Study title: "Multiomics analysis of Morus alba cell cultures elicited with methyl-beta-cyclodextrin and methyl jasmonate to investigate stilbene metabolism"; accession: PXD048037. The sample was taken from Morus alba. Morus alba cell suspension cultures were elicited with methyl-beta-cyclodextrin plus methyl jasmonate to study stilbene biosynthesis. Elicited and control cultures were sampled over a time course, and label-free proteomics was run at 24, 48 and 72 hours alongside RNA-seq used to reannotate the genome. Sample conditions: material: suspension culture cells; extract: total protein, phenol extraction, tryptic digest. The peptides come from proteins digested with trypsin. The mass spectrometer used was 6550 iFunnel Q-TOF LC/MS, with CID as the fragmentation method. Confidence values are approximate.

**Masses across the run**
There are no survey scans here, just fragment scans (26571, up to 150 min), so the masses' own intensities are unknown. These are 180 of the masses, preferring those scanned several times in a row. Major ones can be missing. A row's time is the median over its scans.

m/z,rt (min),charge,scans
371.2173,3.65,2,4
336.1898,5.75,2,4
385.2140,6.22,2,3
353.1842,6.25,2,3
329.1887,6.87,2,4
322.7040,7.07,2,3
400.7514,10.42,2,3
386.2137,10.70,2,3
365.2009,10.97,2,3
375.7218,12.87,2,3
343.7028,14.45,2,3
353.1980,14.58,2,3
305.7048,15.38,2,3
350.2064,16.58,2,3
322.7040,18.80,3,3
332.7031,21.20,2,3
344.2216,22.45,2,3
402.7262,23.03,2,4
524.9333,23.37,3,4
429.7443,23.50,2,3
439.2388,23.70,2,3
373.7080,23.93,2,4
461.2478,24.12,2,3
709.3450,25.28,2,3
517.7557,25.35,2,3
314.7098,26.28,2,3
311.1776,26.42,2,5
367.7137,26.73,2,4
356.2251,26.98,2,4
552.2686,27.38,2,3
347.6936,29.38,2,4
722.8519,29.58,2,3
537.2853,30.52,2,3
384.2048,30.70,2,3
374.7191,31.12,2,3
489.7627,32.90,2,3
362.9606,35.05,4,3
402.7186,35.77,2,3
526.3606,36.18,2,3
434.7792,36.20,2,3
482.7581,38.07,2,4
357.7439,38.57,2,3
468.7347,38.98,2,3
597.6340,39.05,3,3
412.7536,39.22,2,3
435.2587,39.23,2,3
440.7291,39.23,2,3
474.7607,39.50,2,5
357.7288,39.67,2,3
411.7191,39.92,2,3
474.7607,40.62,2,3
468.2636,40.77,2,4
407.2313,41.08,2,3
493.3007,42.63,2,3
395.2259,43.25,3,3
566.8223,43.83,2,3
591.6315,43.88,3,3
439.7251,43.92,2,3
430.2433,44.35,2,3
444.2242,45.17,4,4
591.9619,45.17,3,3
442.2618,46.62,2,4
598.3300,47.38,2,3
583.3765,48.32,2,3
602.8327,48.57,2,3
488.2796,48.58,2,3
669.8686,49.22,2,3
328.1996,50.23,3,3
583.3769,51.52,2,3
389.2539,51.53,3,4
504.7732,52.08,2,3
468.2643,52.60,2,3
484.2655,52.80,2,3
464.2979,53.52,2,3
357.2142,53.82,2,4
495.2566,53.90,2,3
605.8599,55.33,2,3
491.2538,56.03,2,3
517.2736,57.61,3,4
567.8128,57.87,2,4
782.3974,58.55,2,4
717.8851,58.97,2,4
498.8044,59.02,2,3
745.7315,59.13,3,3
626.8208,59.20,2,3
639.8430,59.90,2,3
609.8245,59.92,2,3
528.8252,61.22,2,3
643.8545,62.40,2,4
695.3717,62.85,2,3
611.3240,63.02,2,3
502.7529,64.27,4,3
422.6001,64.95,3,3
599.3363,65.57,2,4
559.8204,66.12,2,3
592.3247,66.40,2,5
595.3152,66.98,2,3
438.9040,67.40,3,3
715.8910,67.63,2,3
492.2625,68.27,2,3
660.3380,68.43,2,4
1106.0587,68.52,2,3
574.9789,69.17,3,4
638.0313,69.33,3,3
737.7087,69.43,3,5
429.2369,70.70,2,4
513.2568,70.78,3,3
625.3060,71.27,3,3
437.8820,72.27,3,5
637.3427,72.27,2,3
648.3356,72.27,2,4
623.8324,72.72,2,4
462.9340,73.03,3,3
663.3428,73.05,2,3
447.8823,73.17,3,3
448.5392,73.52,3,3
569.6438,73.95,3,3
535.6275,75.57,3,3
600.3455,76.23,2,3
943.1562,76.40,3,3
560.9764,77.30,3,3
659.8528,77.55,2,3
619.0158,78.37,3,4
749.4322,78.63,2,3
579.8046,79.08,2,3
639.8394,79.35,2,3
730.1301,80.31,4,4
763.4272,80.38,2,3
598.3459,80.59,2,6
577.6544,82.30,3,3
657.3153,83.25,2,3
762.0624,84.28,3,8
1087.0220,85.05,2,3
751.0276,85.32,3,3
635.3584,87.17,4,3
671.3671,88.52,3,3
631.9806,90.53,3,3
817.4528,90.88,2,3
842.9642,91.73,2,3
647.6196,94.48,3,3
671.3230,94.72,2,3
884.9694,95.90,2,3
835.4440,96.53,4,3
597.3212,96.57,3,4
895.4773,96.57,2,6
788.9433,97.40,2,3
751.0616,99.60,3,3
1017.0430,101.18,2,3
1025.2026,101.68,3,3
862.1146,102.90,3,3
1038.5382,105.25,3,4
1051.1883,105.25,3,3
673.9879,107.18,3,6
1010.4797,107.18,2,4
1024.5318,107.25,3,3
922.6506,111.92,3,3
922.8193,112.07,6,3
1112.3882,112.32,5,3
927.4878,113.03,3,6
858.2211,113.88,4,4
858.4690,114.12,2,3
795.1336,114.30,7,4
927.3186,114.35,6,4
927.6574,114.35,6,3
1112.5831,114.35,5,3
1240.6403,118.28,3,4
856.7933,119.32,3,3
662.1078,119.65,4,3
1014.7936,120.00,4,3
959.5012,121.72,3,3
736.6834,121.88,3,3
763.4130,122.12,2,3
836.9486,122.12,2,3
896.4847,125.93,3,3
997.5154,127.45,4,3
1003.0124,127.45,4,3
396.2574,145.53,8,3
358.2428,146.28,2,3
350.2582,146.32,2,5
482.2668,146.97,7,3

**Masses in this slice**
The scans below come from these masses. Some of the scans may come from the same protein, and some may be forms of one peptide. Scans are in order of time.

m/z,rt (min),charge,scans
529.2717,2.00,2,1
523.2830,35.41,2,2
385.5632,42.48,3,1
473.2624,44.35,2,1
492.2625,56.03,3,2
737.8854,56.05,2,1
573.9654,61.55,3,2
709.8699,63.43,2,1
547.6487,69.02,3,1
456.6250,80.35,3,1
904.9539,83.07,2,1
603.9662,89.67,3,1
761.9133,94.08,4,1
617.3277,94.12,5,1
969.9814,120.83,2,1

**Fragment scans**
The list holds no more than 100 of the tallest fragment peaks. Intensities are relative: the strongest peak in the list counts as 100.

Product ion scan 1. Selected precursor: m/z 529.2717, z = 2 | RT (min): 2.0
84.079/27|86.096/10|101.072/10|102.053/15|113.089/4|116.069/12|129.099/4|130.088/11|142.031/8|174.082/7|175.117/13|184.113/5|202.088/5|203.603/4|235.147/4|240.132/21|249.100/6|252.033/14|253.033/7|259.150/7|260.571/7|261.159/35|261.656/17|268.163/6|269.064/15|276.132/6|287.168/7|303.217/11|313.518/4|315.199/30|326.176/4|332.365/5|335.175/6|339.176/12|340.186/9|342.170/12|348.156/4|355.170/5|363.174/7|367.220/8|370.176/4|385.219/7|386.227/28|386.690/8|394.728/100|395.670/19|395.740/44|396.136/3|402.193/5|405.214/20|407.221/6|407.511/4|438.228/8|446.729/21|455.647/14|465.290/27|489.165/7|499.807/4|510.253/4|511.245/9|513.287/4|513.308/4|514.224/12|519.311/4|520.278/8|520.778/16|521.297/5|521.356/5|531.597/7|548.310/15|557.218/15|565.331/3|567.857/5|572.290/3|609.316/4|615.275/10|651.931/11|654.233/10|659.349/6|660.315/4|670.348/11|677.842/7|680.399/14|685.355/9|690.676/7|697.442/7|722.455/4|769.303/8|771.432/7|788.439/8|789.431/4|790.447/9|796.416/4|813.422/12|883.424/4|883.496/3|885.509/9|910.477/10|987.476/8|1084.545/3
Hits:
1) FPQHVHHR, probability 90%
From: Endoglucanase (L484_015352, W9RC29, Morus notabilis)
Annotation: 101.07 (imm. Q); 175.12 (y1); 355.17 (b3-H2O); 407.22 (y6^2); 510.25 (b4); 520.28 (prec-H2O^2); 548.31 (y4); 609.32 (b5); 685.36 (y5); 813.42 (y6); 883.42 (b7); 910.48 (y7)

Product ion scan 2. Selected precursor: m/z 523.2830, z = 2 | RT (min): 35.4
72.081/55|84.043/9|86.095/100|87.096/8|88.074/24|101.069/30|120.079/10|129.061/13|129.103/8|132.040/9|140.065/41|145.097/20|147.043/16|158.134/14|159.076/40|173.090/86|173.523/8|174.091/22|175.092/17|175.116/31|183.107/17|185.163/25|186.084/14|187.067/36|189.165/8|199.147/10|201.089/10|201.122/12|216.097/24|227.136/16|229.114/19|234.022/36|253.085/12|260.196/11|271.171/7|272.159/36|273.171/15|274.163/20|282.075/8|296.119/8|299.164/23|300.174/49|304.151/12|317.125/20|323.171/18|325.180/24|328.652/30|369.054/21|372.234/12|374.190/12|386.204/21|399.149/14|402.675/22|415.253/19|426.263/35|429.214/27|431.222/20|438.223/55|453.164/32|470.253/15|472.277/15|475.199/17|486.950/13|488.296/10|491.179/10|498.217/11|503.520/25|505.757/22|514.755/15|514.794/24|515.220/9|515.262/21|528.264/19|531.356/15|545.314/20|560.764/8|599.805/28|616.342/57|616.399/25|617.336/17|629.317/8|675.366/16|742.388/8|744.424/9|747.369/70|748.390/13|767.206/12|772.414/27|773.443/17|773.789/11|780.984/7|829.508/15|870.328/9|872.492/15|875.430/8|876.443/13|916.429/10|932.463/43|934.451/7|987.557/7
Hits:
1) IGQMAQIER, probability 90%
From: Periplasmic beta-glucosidase (L484_014729, W9QEU9, Morus notabilis)
Annotation: 84.04 (imm. E-H2O); 86.10 (imm. L/I); 175.12 (y1); 317.13 (GQM internal); 374.19 (y6^2); 429.21 (y7-H2O^2); 438.22 (y7^2); 514.76 (prec-NH3^2); 545.31 (y4); 616.34 (y5); 629.32 (b6); 742.39 (b7); 747.37 (y6); 875.43 (y7); 932.46 (y8)

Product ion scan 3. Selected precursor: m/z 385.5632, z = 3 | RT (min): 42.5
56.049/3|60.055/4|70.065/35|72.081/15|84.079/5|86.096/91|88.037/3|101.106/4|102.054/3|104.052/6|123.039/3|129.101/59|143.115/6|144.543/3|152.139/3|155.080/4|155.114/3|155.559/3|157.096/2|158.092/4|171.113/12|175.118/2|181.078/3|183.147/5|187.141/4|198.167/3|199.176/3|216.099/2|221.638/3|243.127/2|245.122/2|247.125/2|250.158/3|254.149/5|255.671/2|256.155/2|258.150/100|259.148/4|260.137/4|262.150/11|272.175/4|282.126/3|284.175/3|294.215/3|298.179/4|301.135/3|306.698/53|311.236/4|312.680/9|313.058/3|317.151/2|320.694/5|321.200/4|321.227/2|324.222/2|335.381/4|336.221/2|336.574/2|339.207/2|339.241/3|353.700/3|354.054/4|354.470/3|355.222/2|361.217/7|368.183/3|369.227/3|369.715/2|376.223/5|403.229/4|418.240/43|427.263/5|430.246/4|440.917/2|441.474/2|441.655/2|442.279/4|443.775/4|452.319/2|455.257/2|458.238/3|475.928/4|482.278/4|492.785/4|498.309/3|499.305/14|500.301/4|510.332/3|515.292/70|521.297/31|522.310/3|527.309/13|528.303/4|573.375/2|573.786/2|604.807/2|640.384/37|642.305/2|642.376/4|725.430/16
Hits:
1) LGMKPIPGVSR, probability 99%
From: Nascent polypeptide-associated complex subunit alpha-like protein (L484_002489, W9S3Y1, Morus notabilis)
Annotation: 70.07 (imm. P); 72.08 (imm. V); 84.08 (imm. K-NH3); 86.10 (imm. L/I); 101.11 (imm. K); 104.05 (imm. M); 129.10 (GV-CO internal); 143.12 (a2); 155.08 (PG internal); 157.10 (GV internal); 158.09 (y1-NH3); 171.11 (b2); 175.12 (y1); 245.12 (y2-NH3); 254.15 (PGV internal); 258.15 (y5^2); 262.15 (y2); 320.69 (b6^2); 339.24 (KPI internal); 361.22 (y3); 369.23 (b7^2); 418.24 (y4); 427.26 (y8^2); 430.25 (b4); 482.28 (b10-NH3^2); 492.79 (y9^2); 499.31 (a5); 515.29 (y5); 521.30 (y10^2); 527.31 (b5); 640.38 (b6); 725.43 (y7)

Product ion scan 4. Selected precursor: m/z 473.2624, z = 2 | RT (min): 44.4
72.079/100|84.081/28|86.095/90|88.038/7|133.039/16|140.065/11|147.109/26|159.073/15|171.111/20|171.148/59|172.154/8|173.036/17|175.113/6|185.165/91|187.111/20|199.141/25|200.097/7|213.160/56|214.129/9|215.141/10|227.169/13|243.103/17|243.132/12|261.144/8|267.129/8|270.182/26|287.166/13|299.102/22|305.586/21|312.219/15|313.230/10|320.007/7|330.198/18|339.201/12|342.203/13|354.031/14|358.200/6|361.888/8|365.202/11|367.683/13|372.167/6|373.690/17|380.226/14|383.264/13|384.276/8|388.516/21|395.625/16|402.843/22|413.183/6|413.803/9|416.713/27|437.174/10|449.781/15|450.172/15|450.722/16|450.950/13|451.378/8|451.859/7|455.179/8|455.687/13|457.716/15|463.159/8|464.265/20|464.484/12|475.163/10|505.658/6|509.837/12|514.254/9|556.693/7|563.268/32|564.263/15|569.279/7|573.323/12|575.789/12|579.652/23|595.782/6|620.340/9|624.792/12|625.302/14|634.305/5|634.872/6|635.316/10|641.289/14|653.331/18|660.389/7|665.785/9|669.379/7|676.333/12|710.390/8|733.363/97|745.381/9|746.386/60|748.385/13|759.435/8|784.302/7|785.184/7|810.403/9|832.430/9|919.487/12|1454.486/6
Hits:
1) LVGIIC(+57.02)DR, probability 95%
From: Replication factor A protein 2 (L484_012858, W9RH42, Morus notabilis)
Annotation: 72.08 (imm. V); 86.10 (imm. L/I); 88.04 (imm. D); 185.17 (a2); 213.16 (b2); 270.18 (b3); 383.26 (b4); 416.71 (y7^2); 450.17 (y3); 464.27 (prec-H2O^2); 563.27 (y4); 676.33 (y5); 733.36 (y6); 832.43 (y7)

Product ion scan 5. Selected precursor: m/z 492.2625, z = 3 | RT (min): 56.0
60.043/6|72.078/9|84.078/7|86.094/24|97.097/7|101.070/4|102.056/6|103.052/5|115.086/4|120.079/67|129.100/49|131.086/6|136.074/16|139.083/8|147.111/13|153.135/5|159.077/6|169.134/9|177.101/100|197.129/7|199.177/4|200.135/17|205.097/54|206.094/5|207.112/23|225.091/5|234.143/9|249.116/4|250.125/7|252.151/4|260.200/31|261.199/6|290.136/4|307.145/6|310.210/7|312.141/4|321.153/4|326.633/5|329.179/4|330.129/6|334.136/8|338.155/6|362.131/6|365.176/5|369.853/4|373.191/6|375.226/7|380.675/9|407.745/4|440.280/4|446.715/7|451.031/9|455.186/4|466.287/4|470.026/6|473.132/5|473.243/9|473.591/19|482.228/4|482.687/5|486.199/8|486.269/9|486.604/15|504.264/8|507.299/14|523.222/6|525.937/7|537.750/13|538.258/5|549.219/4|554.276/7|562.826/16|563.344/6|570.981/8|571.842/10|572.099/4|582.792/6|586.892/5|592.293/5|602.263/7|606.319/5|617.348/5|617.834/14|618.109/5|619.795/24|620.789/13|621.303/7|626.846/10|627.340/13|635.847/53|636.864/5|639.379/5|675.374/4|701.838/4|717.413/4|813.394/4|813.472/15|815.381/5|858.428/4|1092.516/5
Hits:
1) GFEEAKPVIEDLK, probability 99%
From: Dienelactone hydrolase domain-containing protein (L484_010045, W9SA73, Morus notabilis)
Annotation: 72.08 (imm. V); 86.09 (imm. L/I); 102.06 (imm. E); 120.08 (imm. F); 147.11 (y1); 169.13 (PV-CO internal); 177.10 (a2); 197.13 (PV internal); 205.10 (b2); 260.20 (y2); 310.21 (PVI internal); 329.18 (EAK internal); 330.13 (EEA internal); 334.14 (b3); 375.23 (y3); 486.27 (b9^2); 504.26 (y4); 617.35 (y5); 626.85 (y11-H2O^2); 627.34 (y11-NH3^2); 635.85 (y11^2); 813.47 (y7); 858.43 (b8)

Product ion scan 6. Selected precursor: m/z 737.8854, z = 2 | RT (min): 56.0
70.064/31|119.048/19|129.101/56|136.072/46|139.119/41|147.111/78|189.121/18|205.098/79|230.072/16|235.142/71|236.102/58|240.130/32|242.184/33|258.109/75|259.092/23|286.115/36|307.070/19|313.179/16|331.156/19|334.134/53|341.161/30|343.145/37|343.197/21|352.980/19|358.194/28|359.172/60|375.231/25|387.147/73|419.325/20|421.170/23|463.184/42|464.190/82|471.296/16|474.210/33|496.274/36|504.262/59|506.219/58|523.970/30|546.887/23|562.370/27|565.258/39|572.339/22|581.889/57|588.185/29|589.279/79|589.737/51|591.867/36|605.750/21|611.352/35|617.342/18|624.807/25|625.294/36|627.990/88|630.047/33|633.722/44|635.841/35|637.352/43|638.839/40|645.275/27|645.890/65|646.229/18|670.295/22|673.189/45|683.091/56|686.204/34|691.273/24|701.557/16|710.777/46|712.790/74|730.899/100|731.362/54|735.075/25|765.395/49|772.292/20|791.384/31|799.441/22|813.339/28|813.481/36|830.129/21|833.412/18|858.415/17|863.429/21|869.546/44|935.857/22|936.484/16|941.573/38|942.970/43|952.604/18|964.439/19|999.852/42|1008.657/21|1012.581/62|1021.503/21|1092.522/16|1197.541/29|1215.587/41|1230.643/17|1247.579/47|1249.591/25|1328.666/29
Same neutral mass as scan 5, in a different charge state and at about the same time. Recurring here: that scan's b2, b3, y1, y4, y5, y7 and y11^2.
Hits:
1) GFEEAKPVIEDLK, probability 90%
From: Dienelactone hydrolase domain-containing protein (L484_010045, W9SA73, Morus notabilis)
Annotation: 70.06 (imm. P); 129.10 (y1-H2O); 147.11 (y1); 205.10 (b2); 242.18 (y2-H2O); 334.13 (b3); 358.19 (y3-NH3); 463.18 (b4); 471.30 (y8^2); 504.26 (y4); 617.34 (y5); 635.84 (y11^2); 645.28 (b6-NH3); 813.48 (y7); 941.57 (y8); 1215.59 (b11); 1328.67 (b12)

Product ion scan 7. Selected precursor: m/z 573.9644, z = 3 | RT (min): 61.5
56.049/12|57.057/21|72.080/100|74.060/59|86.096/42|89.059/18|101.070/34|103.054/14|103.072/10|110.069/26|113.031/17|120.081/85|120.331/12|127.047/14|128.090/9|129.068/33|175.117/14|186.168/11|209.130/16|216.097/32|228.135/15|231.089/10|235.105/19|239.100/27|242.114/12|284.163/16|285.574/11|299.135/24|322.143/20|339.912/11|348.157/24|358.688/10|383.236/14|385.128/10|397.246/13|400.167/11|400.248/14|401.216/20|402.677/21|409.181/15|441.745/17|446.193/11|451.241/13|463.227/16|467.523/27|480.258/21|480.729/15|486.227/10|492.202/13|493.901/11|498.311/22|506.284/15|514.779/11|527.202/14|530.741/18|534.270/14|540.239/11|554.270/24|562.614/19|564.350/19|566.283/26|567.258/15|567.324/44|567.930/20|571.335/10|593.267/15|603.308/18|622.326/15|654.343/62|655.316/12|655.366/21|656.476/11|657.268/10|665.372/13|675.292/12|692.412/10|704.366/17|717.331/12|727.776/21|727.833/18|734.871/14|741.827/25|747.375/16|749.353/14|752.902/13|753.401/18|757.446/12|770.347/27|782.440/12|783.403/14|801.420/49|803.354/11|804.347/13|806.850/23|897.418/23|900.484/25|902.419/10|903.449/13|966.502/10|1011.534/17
Hits:
1) TNTEFVQVFSPSHVK, probability 99%
From: diaminopimelate epimerase (L484_008907, W9REY5, Morus notabilis)
Annotation: 72.08 (imm. V); 74.06 (y1^2); 101.07 (imm. Q); 110.07 (imm. H); 120.08 (imm. F); 216.10 (b2); 284.16 (y5^2); 299.14 (b3-H2O); 383.24 (y3); 401.22 (y7^2); 409.18 (SPSH internal); 441.75 (y8-H2O^2); 446.19 (b4); 514.78 (y9^2); 567.32 (y5); 593.27 (b5); 675.29 (b6-NH3); 752.90 (y13^2); 753.40 (y13^2+i); 783.40 (y7-H2O); 801.42 (y7); 803.35 (b7-NH3); 900.48 (y8); 902.42 (b8-NH3); 1011.53 (y9-NH3)

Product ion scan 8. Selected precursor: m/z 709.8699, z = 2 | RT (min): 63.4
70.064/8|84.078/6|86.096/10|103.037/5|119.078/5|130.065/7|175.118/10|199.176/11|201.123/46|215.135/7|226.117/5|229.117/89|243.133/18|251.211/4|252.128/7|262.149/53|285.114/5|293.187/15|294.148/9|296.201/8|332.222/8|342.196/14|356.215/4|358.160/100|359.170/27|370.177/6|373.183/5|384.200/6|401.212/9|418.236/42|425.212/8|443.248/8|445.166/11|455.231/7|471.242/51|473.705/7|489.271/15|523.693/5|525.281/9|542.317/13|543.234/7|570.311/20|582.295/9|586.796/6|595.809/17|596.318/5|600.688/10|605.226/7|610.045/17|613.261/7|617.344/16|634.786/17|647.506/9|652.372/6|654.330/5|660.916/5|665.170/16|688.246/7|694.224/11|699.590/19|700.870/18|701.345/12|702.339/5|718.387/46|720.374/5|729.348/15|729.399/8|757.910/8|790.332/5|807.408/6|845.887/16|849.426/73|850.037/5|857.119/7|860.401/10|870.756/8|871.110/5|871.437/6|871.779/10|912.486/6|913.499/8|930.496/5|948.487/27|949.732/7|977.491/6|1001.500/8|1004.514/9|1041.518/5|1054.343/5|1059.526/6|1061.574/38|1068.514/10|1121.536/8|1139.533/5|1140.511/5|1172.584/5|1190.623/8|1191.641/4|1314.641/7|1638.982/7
Hits:
1) DIELVMTQAGVSR, probability 99%
From: Nascent polypeptide-associated complex subunit alpha-like protein (L484_002489, W9S3Y1, Morus notabilis)
Annotation: 86.10 (imm. L/I); 175.12 (y1); 201.12 (a2); 229.12 (b2); 243.13 (IE internal); 262.15 (y2); 356.22 (IEL internal); 358.16 (b3); 401.21 (y4-NH3); 418.24 (y4); 425.21 (y8^2); 443.25 (a4); 471.24 (b4); 489.27 (y5); 542.32 (a5); 570.31 (b5); 586.80 (y11-H2O^2); 595.81 (y11^2); 617.34 (y6); 700.87 (prec-H2O^2); 701.35 (b6); 718.39 (y7); 849.43 (y8); 930.50 (y9-H2O); 948.49 (y9); 1001.50 (b9); 1061.57 (y10); 1172.58 (y11-H2O); 1190.62 (y11)

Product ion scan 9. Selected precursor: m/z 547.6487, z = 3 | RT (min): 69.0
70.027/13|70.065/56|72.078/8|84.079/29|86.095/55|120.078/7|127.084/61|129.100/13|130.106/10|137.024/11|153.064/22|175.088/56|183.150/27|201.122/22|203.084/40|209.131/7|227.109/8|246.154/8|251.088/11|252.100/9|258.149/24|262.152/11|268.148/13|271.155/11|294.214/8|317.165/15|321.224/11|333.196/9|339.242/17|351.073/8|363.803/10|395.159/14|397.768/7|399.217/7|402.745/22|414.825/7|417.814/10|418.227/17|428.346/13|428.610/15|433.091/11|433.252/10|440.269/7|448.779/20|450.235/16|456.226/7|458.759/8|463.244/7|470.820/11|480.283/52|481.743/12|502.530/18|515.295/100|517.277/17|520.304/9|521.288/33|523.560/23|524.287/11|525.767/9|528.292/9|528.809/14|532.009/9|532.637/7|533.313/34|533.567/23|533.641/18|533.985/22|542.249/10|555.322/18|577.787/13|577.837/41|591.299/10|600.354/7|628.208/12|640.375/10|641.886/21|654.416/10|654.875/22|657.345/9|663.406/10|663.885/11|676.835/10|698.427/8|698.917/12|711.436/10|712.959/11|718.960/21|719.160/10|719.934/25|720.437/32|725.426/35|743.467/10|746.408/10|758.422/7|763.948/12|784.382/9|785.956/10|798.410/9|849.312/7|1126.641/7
Hits:
1) AMLK(+43.01)LGMKPIPGVSR, probability 50%
2) (+43.01)-AMLKLGMKPIPGVSR, probability 20%
3) other, probability 30%
Localization is not certain.
From: Nascent polypeptide-associated complex subunit alpha-like protein (L484_002489, W9S3Y1, Morus notabilis), if the peptide is right
Annotation, taking the likeliest candidate: 70.07 (imm. P); 72.08 (imm. V); 84.08 (imm. K-NH3); 86.10 (imm. L/I); 175.09 (a2); 203.08 (b2); 258.15 (y5^2); 262.15 (y2); 317.17 (GMK internal); 458.76 (b8^2); 515.30 (y5); 521.29 (y10^2); 555.32 (b10-NH3^2); 577.84 (y11^2); 600.35 (b5); 654.88 (y12-NH3^2); 719.93 (y13^2); 720.44 (y13^2+i); 725.43 (y7); 1126.64 (b10)

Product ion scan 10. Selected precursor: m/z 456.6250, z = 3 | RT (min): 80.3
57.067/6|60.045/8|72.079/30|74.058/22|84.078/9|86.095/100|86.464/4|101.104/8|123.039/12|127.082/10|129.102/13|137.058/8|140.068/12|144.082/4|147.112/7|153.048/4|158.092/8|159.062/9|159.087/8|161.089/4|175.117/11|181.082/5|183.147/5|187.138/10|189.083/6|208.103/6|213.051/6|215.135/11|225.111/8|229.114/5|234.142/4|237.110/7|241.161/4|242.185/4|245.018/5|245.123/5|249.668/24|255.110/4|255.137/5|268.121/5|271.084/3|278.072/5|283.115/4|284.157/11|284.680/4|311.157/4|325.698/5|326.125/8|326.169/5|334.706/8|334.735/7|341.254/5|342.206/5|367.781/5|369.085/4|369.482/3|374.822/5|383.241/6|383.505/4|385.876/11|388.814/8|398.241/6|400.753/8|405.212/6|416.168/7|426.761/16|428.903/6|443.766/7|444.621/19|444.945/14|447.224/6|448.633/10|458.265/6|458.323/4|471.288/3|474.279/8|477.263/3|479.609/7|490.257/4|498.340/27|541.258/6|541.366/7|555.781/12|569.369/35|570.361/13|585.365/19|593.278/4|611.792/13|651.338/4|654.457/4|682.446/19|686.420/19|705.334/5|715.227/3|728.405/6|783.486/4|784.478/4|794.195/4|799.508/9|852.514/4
Hits:
1) KIDLVITSPLLR, probability 99%
From: Phosphoglycerate mutase-like protein 1 (L484_025537, W9SDF5, Morus notabilis)
Annotation: 60.05 (imm. S); 72.08 (imm. V); 86.10 (imm. L/I); 158.09 (y1-NH3); 175.12 (y1); 241.16 (y4-NH3^2); 242.19 (b2); 284.68 (y5-NH3^2); 334.71 (y6-H2O^2); 383.24 (b7-H2O^2); 426.76 (b8-H2O^2); 498.34 (y4); 541.37 (a5); 569.37 (b5); 585.37 (y5); 654.46 (a6); 682.45 (b6); 686.42 (y6); 783.49 (b7); 799.51 (y7); 852.51 (b8-H2O)

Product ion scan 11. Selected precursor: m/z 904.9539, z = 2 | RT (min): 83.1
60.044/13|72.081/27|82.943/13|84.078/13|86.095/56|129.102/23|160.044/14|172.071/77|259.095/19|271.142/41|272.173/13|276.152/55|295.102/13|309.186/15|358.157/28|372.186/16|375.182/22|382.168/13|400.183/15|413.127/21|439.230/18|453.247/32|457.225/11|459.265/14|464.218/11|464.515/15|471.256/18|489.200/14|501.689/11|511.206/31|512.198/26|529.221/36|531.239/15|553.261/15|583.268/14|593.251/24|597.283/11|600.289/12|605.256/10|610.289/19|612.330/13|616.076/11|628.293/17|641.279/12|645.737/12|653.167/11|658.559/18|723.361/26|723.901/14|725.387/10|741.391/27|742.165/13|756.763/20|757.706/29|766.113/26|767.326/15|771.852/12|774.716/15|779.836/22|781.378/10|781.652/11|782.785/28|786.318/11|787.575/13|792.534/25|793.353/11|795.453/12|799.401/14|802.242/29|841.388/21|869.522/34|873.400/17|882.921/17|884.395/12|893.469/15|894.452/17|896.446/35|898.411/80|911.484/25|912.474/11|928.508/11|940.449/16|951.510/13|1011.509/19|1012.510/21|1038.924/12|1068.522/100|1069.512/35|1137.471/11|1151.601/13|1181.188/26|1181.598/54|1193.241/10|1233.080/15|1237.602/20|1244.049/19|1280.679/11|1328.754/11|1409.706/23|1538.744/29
Hits:
1) NGVEEVLGLGSLSDYEK, probability 99%
From: Malate dehydrogenase (L484_018688, W9S9W9, Morus notabilis)
Annotation: 60.04 (imm. S); 72.08 (imm. V); 86.10 (imm. L/I); 129.10 (y1-H2O); 172.07 (b2); 271.14 (b3); 276.15 (y2); 358.16 (VEE internal); 372.19 (a4); 382.17 (b4-H2O); 400.18 (b4); 511.21 (b5-H2O); 512.20 (b5-NH3); 529.22 (b5); 610.29 (b6-H2O); 628.29 (b6); 641.28 (y5); 723.36 (b7-H2O); 741.39 (b7); 781.38 (b8-NH3); 841.39 (y7); 893.47 (b9-H2O); 894.45 (b9-NH3); 896.45 (prec-NH3^2); 898.41 (y8); 911.48 (b9); 1011.51 (y9); 1012.51 (y9+i); 1068.52 (y10); 1151.60 (b12-NH3); 1181.60 (y11); 1280.68 (y12); 1409.71 (y13); 1538.74 (y14)

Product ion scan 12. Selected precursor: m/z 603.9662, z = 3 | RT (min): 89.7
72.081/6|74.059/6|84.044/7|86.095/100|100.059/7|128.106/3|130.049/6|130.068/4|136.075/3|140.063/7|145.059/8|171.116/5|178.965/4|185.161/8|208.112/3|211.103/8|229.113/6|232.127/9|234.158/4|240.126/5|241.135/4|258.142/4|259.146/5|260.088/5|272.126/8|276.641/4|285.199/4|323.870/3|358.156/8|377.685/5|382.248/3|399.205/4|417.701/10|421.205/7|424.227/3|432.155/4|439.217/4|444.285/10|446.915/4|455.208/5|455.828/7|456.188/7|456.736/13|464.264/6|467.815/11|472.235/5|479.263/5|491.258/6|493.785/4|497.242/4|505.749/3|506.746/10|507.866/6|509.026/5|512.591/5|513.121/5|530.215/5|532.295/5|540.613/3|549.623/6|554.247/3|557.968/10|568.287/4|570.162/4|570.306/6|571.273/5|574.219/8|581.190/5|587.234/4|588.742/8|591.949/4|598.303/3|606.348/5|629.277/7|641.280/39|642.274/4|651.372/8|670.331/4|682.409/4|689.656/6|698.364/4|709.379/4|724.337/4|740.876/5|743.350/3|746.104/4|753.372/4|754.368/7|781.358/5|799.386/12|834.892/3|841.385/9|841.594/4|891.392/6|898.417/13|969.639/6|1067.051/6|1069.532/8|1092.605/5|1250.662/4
Compared with scan 11, this peptide measures about 0.98 Da heavier. Recurring here: that scan's y5, y7 and y8. Moved by the same mass: that scan's b3 to 272.13, b5 to 530.22, b6 to 629.28.
Hits:
1) N(+0.98)GVEEVLGLGSLSDYEK, probability 98%
From: Malate dehydrogenase (L484_018688, W9S9W9, Morus notabilis)
Annotation: 72.08 (imm. V); 74.06 (y1^2); 84.04 (imm. E-H2O); 86.10 (imm. L/I); 130.07 (y2-NH3^2); 136.08 (imm. Y); 145.06 (a2); 258.14 (y2-H2O); 272.13 (b3); 377.69 (y6^2); 421.21 (y7^2); 439.22 (y3); 497.24 (y9-H2O^2); 530.22 (b5); 554.25 (y4); 629.28 (b6); 641.28 (y5); 724.34 (b7-H2O); 754.37 (y6); 781.36 (b8-H2O); 799.39 (b8); 841.39 (y7); 898.42 (y8)

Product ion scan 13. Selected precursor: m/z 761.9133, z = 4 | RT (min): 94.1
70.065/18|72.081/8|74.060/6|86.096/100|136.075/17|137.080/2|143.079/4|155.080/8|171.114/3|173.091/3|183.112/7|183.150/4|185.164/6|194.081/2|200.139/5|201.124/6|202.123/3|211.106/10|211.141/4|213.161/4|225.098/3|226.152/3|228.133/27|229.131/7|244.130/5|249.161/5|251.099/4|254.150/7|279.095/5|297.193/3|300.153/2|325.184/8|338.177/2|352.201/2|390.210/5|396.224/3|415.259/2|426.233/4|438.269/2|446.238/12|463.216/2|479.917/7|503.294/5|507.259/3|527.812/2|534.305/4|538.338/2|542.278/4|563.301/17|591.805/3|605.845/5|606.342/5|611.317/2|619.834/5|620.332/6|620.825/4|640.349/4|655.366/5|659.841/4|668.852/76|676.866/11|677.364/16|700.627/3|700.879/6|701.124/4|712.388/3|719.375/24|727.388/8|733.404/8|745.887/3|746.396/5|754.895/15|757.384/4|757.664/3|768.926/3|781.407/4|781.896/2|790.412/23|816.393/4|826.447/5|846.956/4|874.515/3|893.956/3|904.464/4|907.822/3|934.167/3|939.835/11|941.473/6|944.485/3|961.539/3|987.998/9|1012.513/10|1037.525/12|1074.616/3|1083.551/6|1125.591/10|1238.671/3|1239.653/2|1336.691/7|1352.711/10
Hits:
1) LNPLVSHLSLYDIAATPGVAADVSHINTR, probability 99%
From: Malate dehydrogenase (L484_018688, W9S9W9, Morus notabilis)
Annotation: 70.07 (imm. P); 72.08 (imm. V); 74.06 (imm. T); 86.10 (imm. L/I); 136.08 (imm. Y); 137.08 (imm. Y+i); 143.08 (AA internal); 155.08 (PG internal); 171.11 (VA internal); 173.09 (AT internal); 183.11 (LS-H2O internal); 185.16 (LV-CO internal); 200.14 (a2); 201.12 (LS internal); 211.11 (b2-NH3); 213.16 (LV internal); 225.10 (SH internal); 228.13 (b2); 244.13 (AAT internal); 254.15 (PGV internal); 279.10 (YD internal); 297.19 (a3); 300.15 (DIA internal); 325.18 (b3); 338.18 (y9^3); 390.21 (y3); 396.22 (PGVAA internal); 438.27 (b4); 446.24 (y13^3); 463.22 (YDIA internal); 479.92 (y14^3); 503.29 (y4); 534.31 (PLVSH internal); 542.28 (y10^2); 591.81 (y11^2); 611.32 (y12-H2O^2); 620.33 (y12^2); 640.35 (y5); 659.84 (y13-H2O^2); 668.85 (y13^2); 676.87 (b12^2); 677.36 (b12^2+i); 719.38 (y14^2); 727.39 (y6); 733.40 (b13^2); 745.89 (y15-H2O^2); 746.40 (y15-NH3^2); 754.90 (y15^2); 757.66 (prec-NH3^4); 768.93 (b14^2); 781.41 (y16-H2O^2); 781.90 (y16-NH3^2); 790.41 (y16^2); 826.45 (y7); 846.96 (y17^2); 874.52 (b8); 904.46 (y18^2); 939.84 (y27^3); 941.47 (y8); 961.54 (b9); 1012.51 (y9); 1074.62 (b10); 1083.55 (y10); 1239.65 (y12); 1336.69 (y13); 1352.71 (b12)

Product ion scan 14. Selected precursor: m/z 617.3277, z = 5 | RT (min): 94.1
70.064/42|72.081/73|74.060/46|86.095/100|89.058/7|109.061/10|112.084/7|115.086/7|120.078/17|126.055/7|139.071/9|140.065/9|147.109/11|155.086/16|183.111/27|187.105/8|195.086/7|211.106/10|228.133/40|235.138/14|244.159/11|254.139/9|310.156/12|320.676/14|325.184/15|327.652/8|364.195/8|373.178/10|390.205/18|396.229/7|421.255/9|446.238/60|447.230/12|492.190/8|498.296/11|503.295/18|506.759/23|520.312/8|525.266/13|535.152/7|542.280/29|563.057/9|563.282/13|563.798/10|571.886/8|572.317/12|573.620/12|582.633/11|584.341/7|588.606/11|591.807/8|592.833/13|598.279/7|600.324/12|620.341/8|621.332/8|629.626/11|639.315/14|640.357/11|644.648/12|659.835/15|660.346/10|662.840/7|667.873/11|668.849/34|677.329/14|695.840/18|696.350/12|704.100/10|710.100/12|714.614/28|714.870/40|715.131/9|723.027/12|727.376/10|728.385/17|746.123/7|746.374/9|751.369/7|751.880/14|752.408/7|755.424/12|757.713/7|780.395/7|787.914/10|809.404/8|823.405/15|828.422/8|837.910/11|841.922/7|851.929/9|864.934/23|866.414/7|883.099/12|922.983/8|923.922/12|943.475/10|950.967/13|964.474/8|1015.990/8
Hits:
1) LNPLVSHLSLYDIAATPGVAADVSHINTR with a potassium ion in place of a proton (+37.956 Da) (unlocalised), probability 40%
2) other, probability 60%
From: Malate dehydrogenase (L484_018688, W9S9W9, Morus notabilis), if the peptide is right
Annotation: 70.06 (imm. P); 72.08 (imm. V); 74.06 (imm. T); 86.10 (imm. L/I); 187.11 (VS internal); 211.11 (b2-NH3); 228.13 (b2); 320.68 (y5^2); 325.18 (b3); 364.20 (y6^2); 373.18 (y3-NH3); 390.21 (y3); 446.24 (y13^3); 503.30 (y4); 506.76 (y9^2); 520.31 (b5-NH3); 542.28 (y10^2); 591.81 (y11^2); 640.36 (y5); 659.84 (y13-H2O^2); 660.35 (y13-NH3^2); 668.85 (y13^2); 695.84 (b12^2); 727.38 (y6); 746.37 (y15-NH3^2); 787.91 (b14^2); 823.41 (b15^2); 864.93 (b16-H2O^2); 950.97 (b18^2)

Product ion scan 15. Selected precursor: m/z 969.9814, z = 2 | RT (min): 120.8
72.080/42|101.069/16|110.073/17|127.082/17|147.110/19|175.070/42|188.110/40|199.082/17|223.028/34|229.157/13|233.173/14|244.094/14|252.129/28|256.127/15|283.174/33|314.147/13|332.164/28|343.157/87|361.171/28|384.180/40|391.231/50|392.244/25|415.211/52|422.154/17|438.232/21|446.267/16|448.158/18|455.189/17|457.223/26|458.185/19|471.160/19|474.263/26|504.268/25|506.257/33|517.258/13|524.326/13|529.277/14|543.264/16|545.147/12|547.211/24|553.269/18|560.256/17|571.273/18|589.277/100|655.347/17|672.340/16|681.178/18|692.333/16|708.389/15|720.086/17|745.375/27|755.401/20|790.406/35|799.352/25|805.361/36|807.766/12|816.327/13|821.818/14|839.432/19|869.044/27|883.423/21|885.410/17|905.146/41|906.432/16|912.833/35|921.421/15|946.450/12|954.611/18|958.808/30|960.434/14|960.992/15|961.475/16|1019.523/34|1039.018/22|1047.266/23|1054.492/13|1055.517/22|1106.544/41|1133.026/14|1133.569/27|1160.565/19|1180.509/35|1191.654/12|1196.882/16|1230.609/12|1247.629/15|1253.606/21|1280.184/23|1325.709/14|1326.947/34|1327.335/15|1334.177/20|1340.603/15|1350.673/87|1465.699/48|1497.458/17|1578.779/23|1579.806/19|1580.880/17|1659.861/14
Hits:
1) SSSVLDPFSLDVWDPFK, probability 75%
2) other, probability 25%
Annotation: 72.08 (imm. V); 175.07 (b2); 244.09 (b3-H2O); 343.16 (b4-H2O); 361.17 (b4); 391.23 (y3); 474.26 (b5); 506.26 (y4); 571.27 (b6-H2O); 589.28 (b6); 692.33 (y5); 839.43 (y14^2); 906.43 (y7); 960.99 (prec-H2O^2); 961.48 (prec-NH3^2); 1019.52 (y8); 1106.54 (y9); 1247.63 (b12); 1253.61 (y10); 1350.67 (y11); 1465.70 (y12); 1578.78 (y13); 1659.86 (y14-H2O)

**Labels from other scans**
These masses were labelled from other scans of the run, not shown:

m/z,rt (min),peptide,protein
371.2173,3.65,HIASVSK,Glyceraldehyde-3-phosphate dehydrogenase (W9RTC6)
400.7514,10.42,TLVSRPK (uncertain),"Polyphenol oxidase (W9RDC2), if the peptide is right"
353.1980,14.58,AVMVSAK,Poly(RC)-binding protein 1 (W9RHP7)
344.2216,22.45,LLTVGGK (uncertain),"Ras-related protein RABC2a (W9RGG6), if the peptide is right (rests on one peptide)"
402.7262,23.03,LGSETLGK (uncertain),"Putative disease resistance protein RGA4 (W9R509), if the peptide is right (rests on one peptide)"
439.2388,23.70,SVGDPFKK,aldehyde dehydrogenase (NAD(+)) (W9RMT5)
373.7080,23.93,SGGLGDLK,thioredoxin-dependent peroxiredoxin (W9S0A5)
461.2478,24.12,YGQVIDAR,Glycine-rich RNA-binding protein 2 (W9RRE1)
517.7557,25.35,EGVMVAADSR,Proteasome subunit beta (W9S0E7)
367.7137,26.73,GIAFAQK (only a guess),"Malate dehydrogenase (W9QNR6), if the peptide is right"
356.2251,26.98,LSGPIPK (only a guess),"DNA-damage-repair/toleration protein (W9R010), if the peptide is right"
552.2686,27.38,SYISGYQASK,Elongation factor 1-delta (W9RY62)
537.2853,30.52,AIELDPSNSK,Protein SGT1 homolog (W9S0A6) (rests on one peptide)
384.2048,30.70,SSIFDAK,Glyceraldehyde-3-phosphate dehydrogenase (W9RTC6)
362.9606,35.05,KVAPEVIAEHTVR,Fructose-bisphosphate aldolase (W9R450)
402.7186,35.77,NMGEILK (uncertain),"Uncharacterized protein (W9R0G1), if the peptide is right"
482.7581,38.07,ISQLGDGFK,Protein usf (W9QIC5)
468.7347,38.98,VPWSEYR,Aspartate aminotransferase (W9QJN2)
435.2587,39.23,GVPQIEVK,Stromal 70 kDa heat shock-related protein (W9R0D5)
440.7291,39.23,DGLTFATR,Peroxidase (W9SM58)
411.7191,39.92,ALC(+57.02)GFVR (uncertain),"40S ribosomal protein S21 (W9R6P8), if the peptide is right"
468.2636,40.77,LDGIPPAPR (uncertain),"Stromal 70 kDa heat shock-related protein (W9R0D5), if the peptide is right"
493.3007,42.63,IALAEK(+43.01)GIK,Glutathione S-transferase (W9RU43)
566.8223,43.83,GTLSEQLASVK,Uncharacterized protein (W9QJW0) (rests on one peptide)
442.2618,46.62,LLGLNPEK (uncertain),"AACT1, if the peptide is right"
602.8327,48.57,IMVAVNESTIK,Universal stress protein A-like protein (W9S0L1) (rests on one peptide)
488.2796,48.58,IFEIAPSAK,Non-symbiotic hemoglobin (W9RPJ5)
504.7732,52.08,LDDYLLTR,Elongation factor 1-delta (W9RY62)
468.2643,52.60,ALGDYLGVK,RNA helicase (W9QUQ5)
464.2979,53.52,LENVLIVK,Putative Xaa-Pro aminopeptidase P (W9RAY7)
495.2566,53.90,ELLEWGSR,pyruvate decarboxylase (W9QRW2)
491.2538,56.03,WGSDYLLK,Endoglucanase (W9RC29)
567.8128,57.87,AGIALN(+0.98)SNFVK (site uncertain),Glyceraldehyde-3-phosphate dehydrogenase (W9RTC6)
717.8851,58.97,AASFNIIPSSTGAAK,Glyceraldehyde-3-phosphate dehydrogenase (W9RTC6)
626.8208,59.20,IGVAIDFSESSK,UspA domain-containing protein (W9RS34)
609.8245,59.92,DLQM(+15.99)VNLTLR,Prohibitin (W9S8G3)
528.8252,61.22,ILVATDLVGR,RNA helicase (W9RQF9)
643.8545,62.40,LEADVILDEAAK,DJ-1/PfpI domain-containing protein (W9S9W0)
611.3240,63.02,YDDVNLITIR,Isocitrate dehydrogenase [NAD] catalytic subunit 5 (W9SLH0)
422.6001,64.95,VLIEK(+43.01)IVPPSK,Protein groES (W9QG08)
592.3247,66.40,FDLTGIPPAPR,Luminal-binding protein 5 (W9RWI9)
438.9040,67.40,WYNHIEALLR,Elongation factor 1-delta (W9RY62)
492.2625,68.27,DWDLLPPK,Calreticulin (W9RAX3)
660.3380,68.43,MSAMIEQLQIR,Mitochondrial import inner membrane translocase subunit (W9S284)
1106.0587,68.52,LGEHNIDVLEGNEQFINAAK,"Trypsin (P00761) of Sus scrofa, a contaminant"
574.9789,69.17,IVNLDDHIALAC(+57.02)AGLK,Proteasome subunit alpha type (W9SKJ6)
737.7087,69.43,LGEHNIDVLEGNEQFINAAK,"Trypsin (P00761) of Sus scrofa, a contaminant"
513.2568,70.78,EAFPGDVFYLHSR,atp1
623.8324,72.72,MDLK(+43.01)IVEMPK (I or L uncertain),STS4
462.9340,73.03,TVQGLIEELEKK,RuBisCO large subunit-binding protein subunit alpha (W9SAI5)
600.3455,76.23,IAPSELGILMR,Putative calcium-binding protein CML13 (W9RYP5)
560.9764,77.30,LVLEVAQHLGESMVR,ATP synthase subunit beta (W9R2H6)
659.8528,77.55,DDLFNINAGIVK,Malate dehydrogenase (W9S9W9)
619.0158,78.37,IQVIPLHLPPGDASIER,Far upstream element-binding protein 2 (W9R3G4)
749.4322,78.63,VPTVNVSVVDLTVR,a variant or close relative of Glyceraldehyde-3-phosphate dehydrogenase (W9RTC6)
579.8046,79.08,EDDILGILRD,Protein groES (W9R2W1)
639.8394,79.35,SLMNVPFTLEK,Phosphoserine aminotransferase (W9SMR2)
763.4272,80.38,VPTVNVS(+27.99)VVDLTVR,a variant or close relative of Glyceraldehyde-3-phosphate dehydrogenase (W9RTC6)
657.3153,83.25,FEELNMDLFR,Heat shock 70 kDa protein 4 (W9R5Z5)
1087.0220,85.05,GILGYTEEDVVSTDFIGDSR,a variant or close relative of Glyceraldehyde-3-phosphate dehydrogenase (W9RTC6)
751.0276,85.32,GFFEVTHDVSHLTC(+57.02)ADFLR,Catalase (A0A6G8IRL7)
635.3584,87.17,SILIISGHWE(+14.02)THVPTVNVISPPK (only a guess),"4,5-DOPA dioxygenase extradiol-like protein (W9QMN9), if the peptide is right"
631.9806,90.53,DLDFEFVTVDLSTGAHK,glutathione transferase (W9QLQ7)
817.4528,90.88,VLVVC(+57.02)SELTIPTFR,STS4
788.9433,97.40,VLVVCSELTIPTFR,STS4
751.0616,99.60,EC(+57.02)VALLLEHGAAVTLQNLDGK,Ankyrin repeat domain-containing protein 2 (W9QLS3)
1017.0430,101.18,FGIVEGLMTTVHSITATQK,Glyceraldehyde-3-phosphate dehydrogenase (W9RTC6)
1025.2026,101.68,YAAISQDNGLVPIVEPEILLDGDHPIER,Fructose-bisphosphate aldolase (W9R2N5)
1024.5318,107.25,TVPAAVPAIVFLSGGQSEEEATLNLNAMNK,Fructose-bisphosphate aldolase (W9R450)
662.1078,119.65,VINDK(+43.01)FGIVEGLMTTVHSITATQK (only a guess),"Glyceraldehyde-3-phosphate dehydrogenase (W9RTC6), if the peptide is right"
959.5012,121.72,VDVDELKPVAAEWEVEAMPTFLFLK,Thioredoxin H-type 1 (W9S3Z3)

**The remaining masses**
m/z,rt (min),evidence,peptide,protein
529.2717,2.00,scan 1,FPQHVHHR,Endoglucanase (W9RC29)
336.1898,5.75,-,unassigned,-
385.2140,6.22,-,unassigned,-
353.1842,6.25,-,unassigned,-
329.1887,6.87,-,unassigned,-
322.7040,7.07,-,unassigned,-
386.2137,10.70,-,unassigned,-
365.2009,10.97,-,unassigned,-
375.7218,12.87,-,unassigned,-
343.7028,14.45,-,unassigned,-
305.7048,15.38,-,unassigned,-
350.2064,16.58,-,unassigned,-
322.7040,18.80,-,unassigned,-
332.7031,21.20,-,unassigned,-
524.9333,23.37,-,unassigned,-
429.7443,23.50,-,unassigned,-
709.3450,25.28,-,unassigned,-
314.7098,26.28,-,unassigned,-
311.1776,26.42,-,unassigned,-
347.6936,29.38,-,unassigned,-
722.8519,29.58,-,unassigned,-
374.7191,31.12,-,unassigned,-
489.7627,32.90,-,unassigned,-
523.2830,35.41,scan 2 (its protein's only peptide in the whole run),IGQMAQIER,Periplasmic beta-glucosidase (W9QEU9) (rests on one peptide)
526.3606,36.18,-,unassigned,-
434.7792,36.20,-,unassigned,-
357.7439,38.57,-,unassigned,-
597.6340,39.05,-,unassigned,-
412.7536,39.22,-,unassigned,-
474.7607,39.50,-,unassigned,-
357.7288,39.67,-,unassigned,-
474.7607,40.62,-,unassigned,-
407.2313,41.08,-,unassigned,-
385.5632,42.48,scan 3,LGMKPIPGVSR,Nascent polypeptide-associated complex subunit alpha-like protein (W9S3Y1)
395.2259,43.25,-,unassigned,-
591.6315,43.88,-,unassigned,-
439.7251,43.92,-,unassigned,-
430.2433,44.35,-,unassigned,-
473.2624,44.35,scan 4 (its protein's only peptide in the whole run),LVGIIC(+57.02)DR,Replication factor A protein 2 (W9RH42) (rests on one peptide)
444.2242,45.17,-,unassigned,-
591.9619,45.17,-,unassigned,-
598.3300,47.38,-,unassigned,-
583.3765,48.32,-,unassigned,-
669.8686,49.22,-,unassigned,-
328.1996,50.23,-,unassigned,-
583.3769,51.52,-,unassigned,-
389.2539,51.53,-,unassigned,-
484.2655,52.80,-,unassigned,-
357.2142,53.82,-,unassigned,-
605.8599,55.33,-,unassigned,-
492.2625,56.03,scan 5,GFEEAKPVIEDLK,Dienelactone hydrolase domain-containing protein (W9SA73)
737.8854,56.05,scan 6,GFEEAKPVIEDLK,Dienelactone hydrolase domain-containing protein (W9SA73)
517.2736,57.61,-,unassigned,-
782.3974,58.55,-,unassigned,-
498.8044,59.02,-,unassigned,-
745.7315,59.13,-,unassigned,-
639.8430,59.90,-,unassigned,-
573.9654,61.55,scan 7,TNTEFVQVFSPSHVK,diaminopimelate epimerase (W9REY5)
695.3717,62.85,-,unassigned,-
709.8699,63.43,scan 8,DIELVMTQAGVSR,Nascent polypeptide-associated complex subunit alpha-like protein (W9S3Y1)
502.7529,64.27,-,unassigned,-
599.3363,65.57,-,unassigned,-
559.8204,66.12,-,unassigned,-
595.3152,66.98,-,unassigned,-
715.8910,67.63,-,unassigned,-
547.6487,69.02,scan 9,AMLK(+43.01)LGMKPIPGVSR (only a guess),"Nascent polypeptide-associated complex subunit alpha-like protein (W9S3Y1), if the peptide is right"
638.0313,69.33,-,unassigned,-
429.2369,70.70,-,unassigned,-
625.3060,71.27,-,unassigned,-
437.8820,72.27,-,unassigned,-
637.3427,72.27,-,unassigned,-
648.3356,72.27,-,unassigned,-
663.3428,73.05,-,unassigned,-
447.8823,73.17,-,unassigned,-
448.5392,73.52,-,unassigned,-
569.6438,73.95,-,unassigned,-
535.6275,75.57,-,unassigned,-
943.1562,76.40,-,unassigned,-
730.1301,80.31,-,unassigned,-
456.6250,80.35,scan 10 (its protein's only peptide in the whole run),KIDLVITSPLLR,Phosphoglycerate mutase-like protein 1 (W9SDF5) (rests on one peptide)
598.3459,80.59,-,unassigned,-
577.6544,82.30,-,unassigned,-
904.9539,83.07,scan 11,NGVEEVLGLGSLSDYEK,Malate dehydrogenase (W9S9W9)
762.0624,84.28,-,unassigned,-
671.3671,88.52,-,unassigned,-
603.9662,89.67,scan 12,N(+0.98)GVEEVLGLGSLSDYEK,Malate dehydrogenase (W9S9W9)
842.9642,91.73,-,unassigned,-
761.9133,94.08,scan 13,LNPLVSHLSLYDIAATPGVAADVSHINTR,Malate dehydrogenase (W9S9W9)
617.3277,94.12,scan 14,LNPLVSHLSLYDIAATPGVAADVSHINTR with a potassium ion in place of a proton (+37.956 Da); the site is not settled (only a guess),"Malate dehydrogenase (W9S9W9), if the peptide is right"
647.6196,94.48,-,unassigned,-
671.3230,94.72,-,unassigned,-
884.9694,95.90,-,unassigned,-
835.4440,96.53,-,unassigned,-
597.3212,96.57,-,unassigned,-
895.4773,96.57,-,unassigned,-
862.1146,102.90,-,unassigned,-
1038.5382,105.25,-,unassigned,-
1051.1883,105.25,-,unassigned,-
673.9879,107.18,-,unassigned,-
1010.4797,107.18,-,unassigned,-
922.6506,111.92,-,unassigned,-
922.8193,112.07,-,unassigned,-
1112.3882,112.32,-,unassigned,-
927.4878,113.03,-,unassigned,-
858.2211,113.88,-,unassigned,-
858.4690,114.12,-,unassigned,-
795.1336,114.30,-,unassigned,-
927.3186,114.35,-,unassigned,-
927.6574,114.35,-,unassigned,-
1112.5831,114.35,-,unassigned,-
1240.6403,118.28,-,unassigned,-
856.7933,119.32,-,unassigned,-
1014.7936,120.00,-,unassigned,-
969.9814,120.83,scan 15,SSSVLDPFSLDVWDPFK (uncertain),-
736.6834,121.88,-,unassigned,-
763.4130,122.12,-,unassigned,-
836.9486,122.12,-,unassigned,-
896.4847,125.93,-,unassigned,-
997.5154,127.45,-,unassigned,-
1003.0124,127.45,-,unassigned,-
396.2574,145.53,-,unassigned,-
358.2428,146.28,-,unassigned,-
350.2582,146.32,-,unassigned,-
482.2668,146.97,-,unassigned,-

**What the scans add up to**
- Scans 3 and 8: 2 peptides of Nascent polypeptide-associated complex subunit alpha-like protein (L484_002489, W9S3Y1, Morus notabilis). These scans cover residues 75-85 and 168-180 of its 203 residues. Scan 9 may belong here too.
- Scans 11, 12 and 13: 2 peptides of Malate dehydrogenase (L484_018688, W9S9W9, Morus notabilis). These scans cover residues 58-86 and 309-325 of its 349 residues. Scan 14 may belong here too.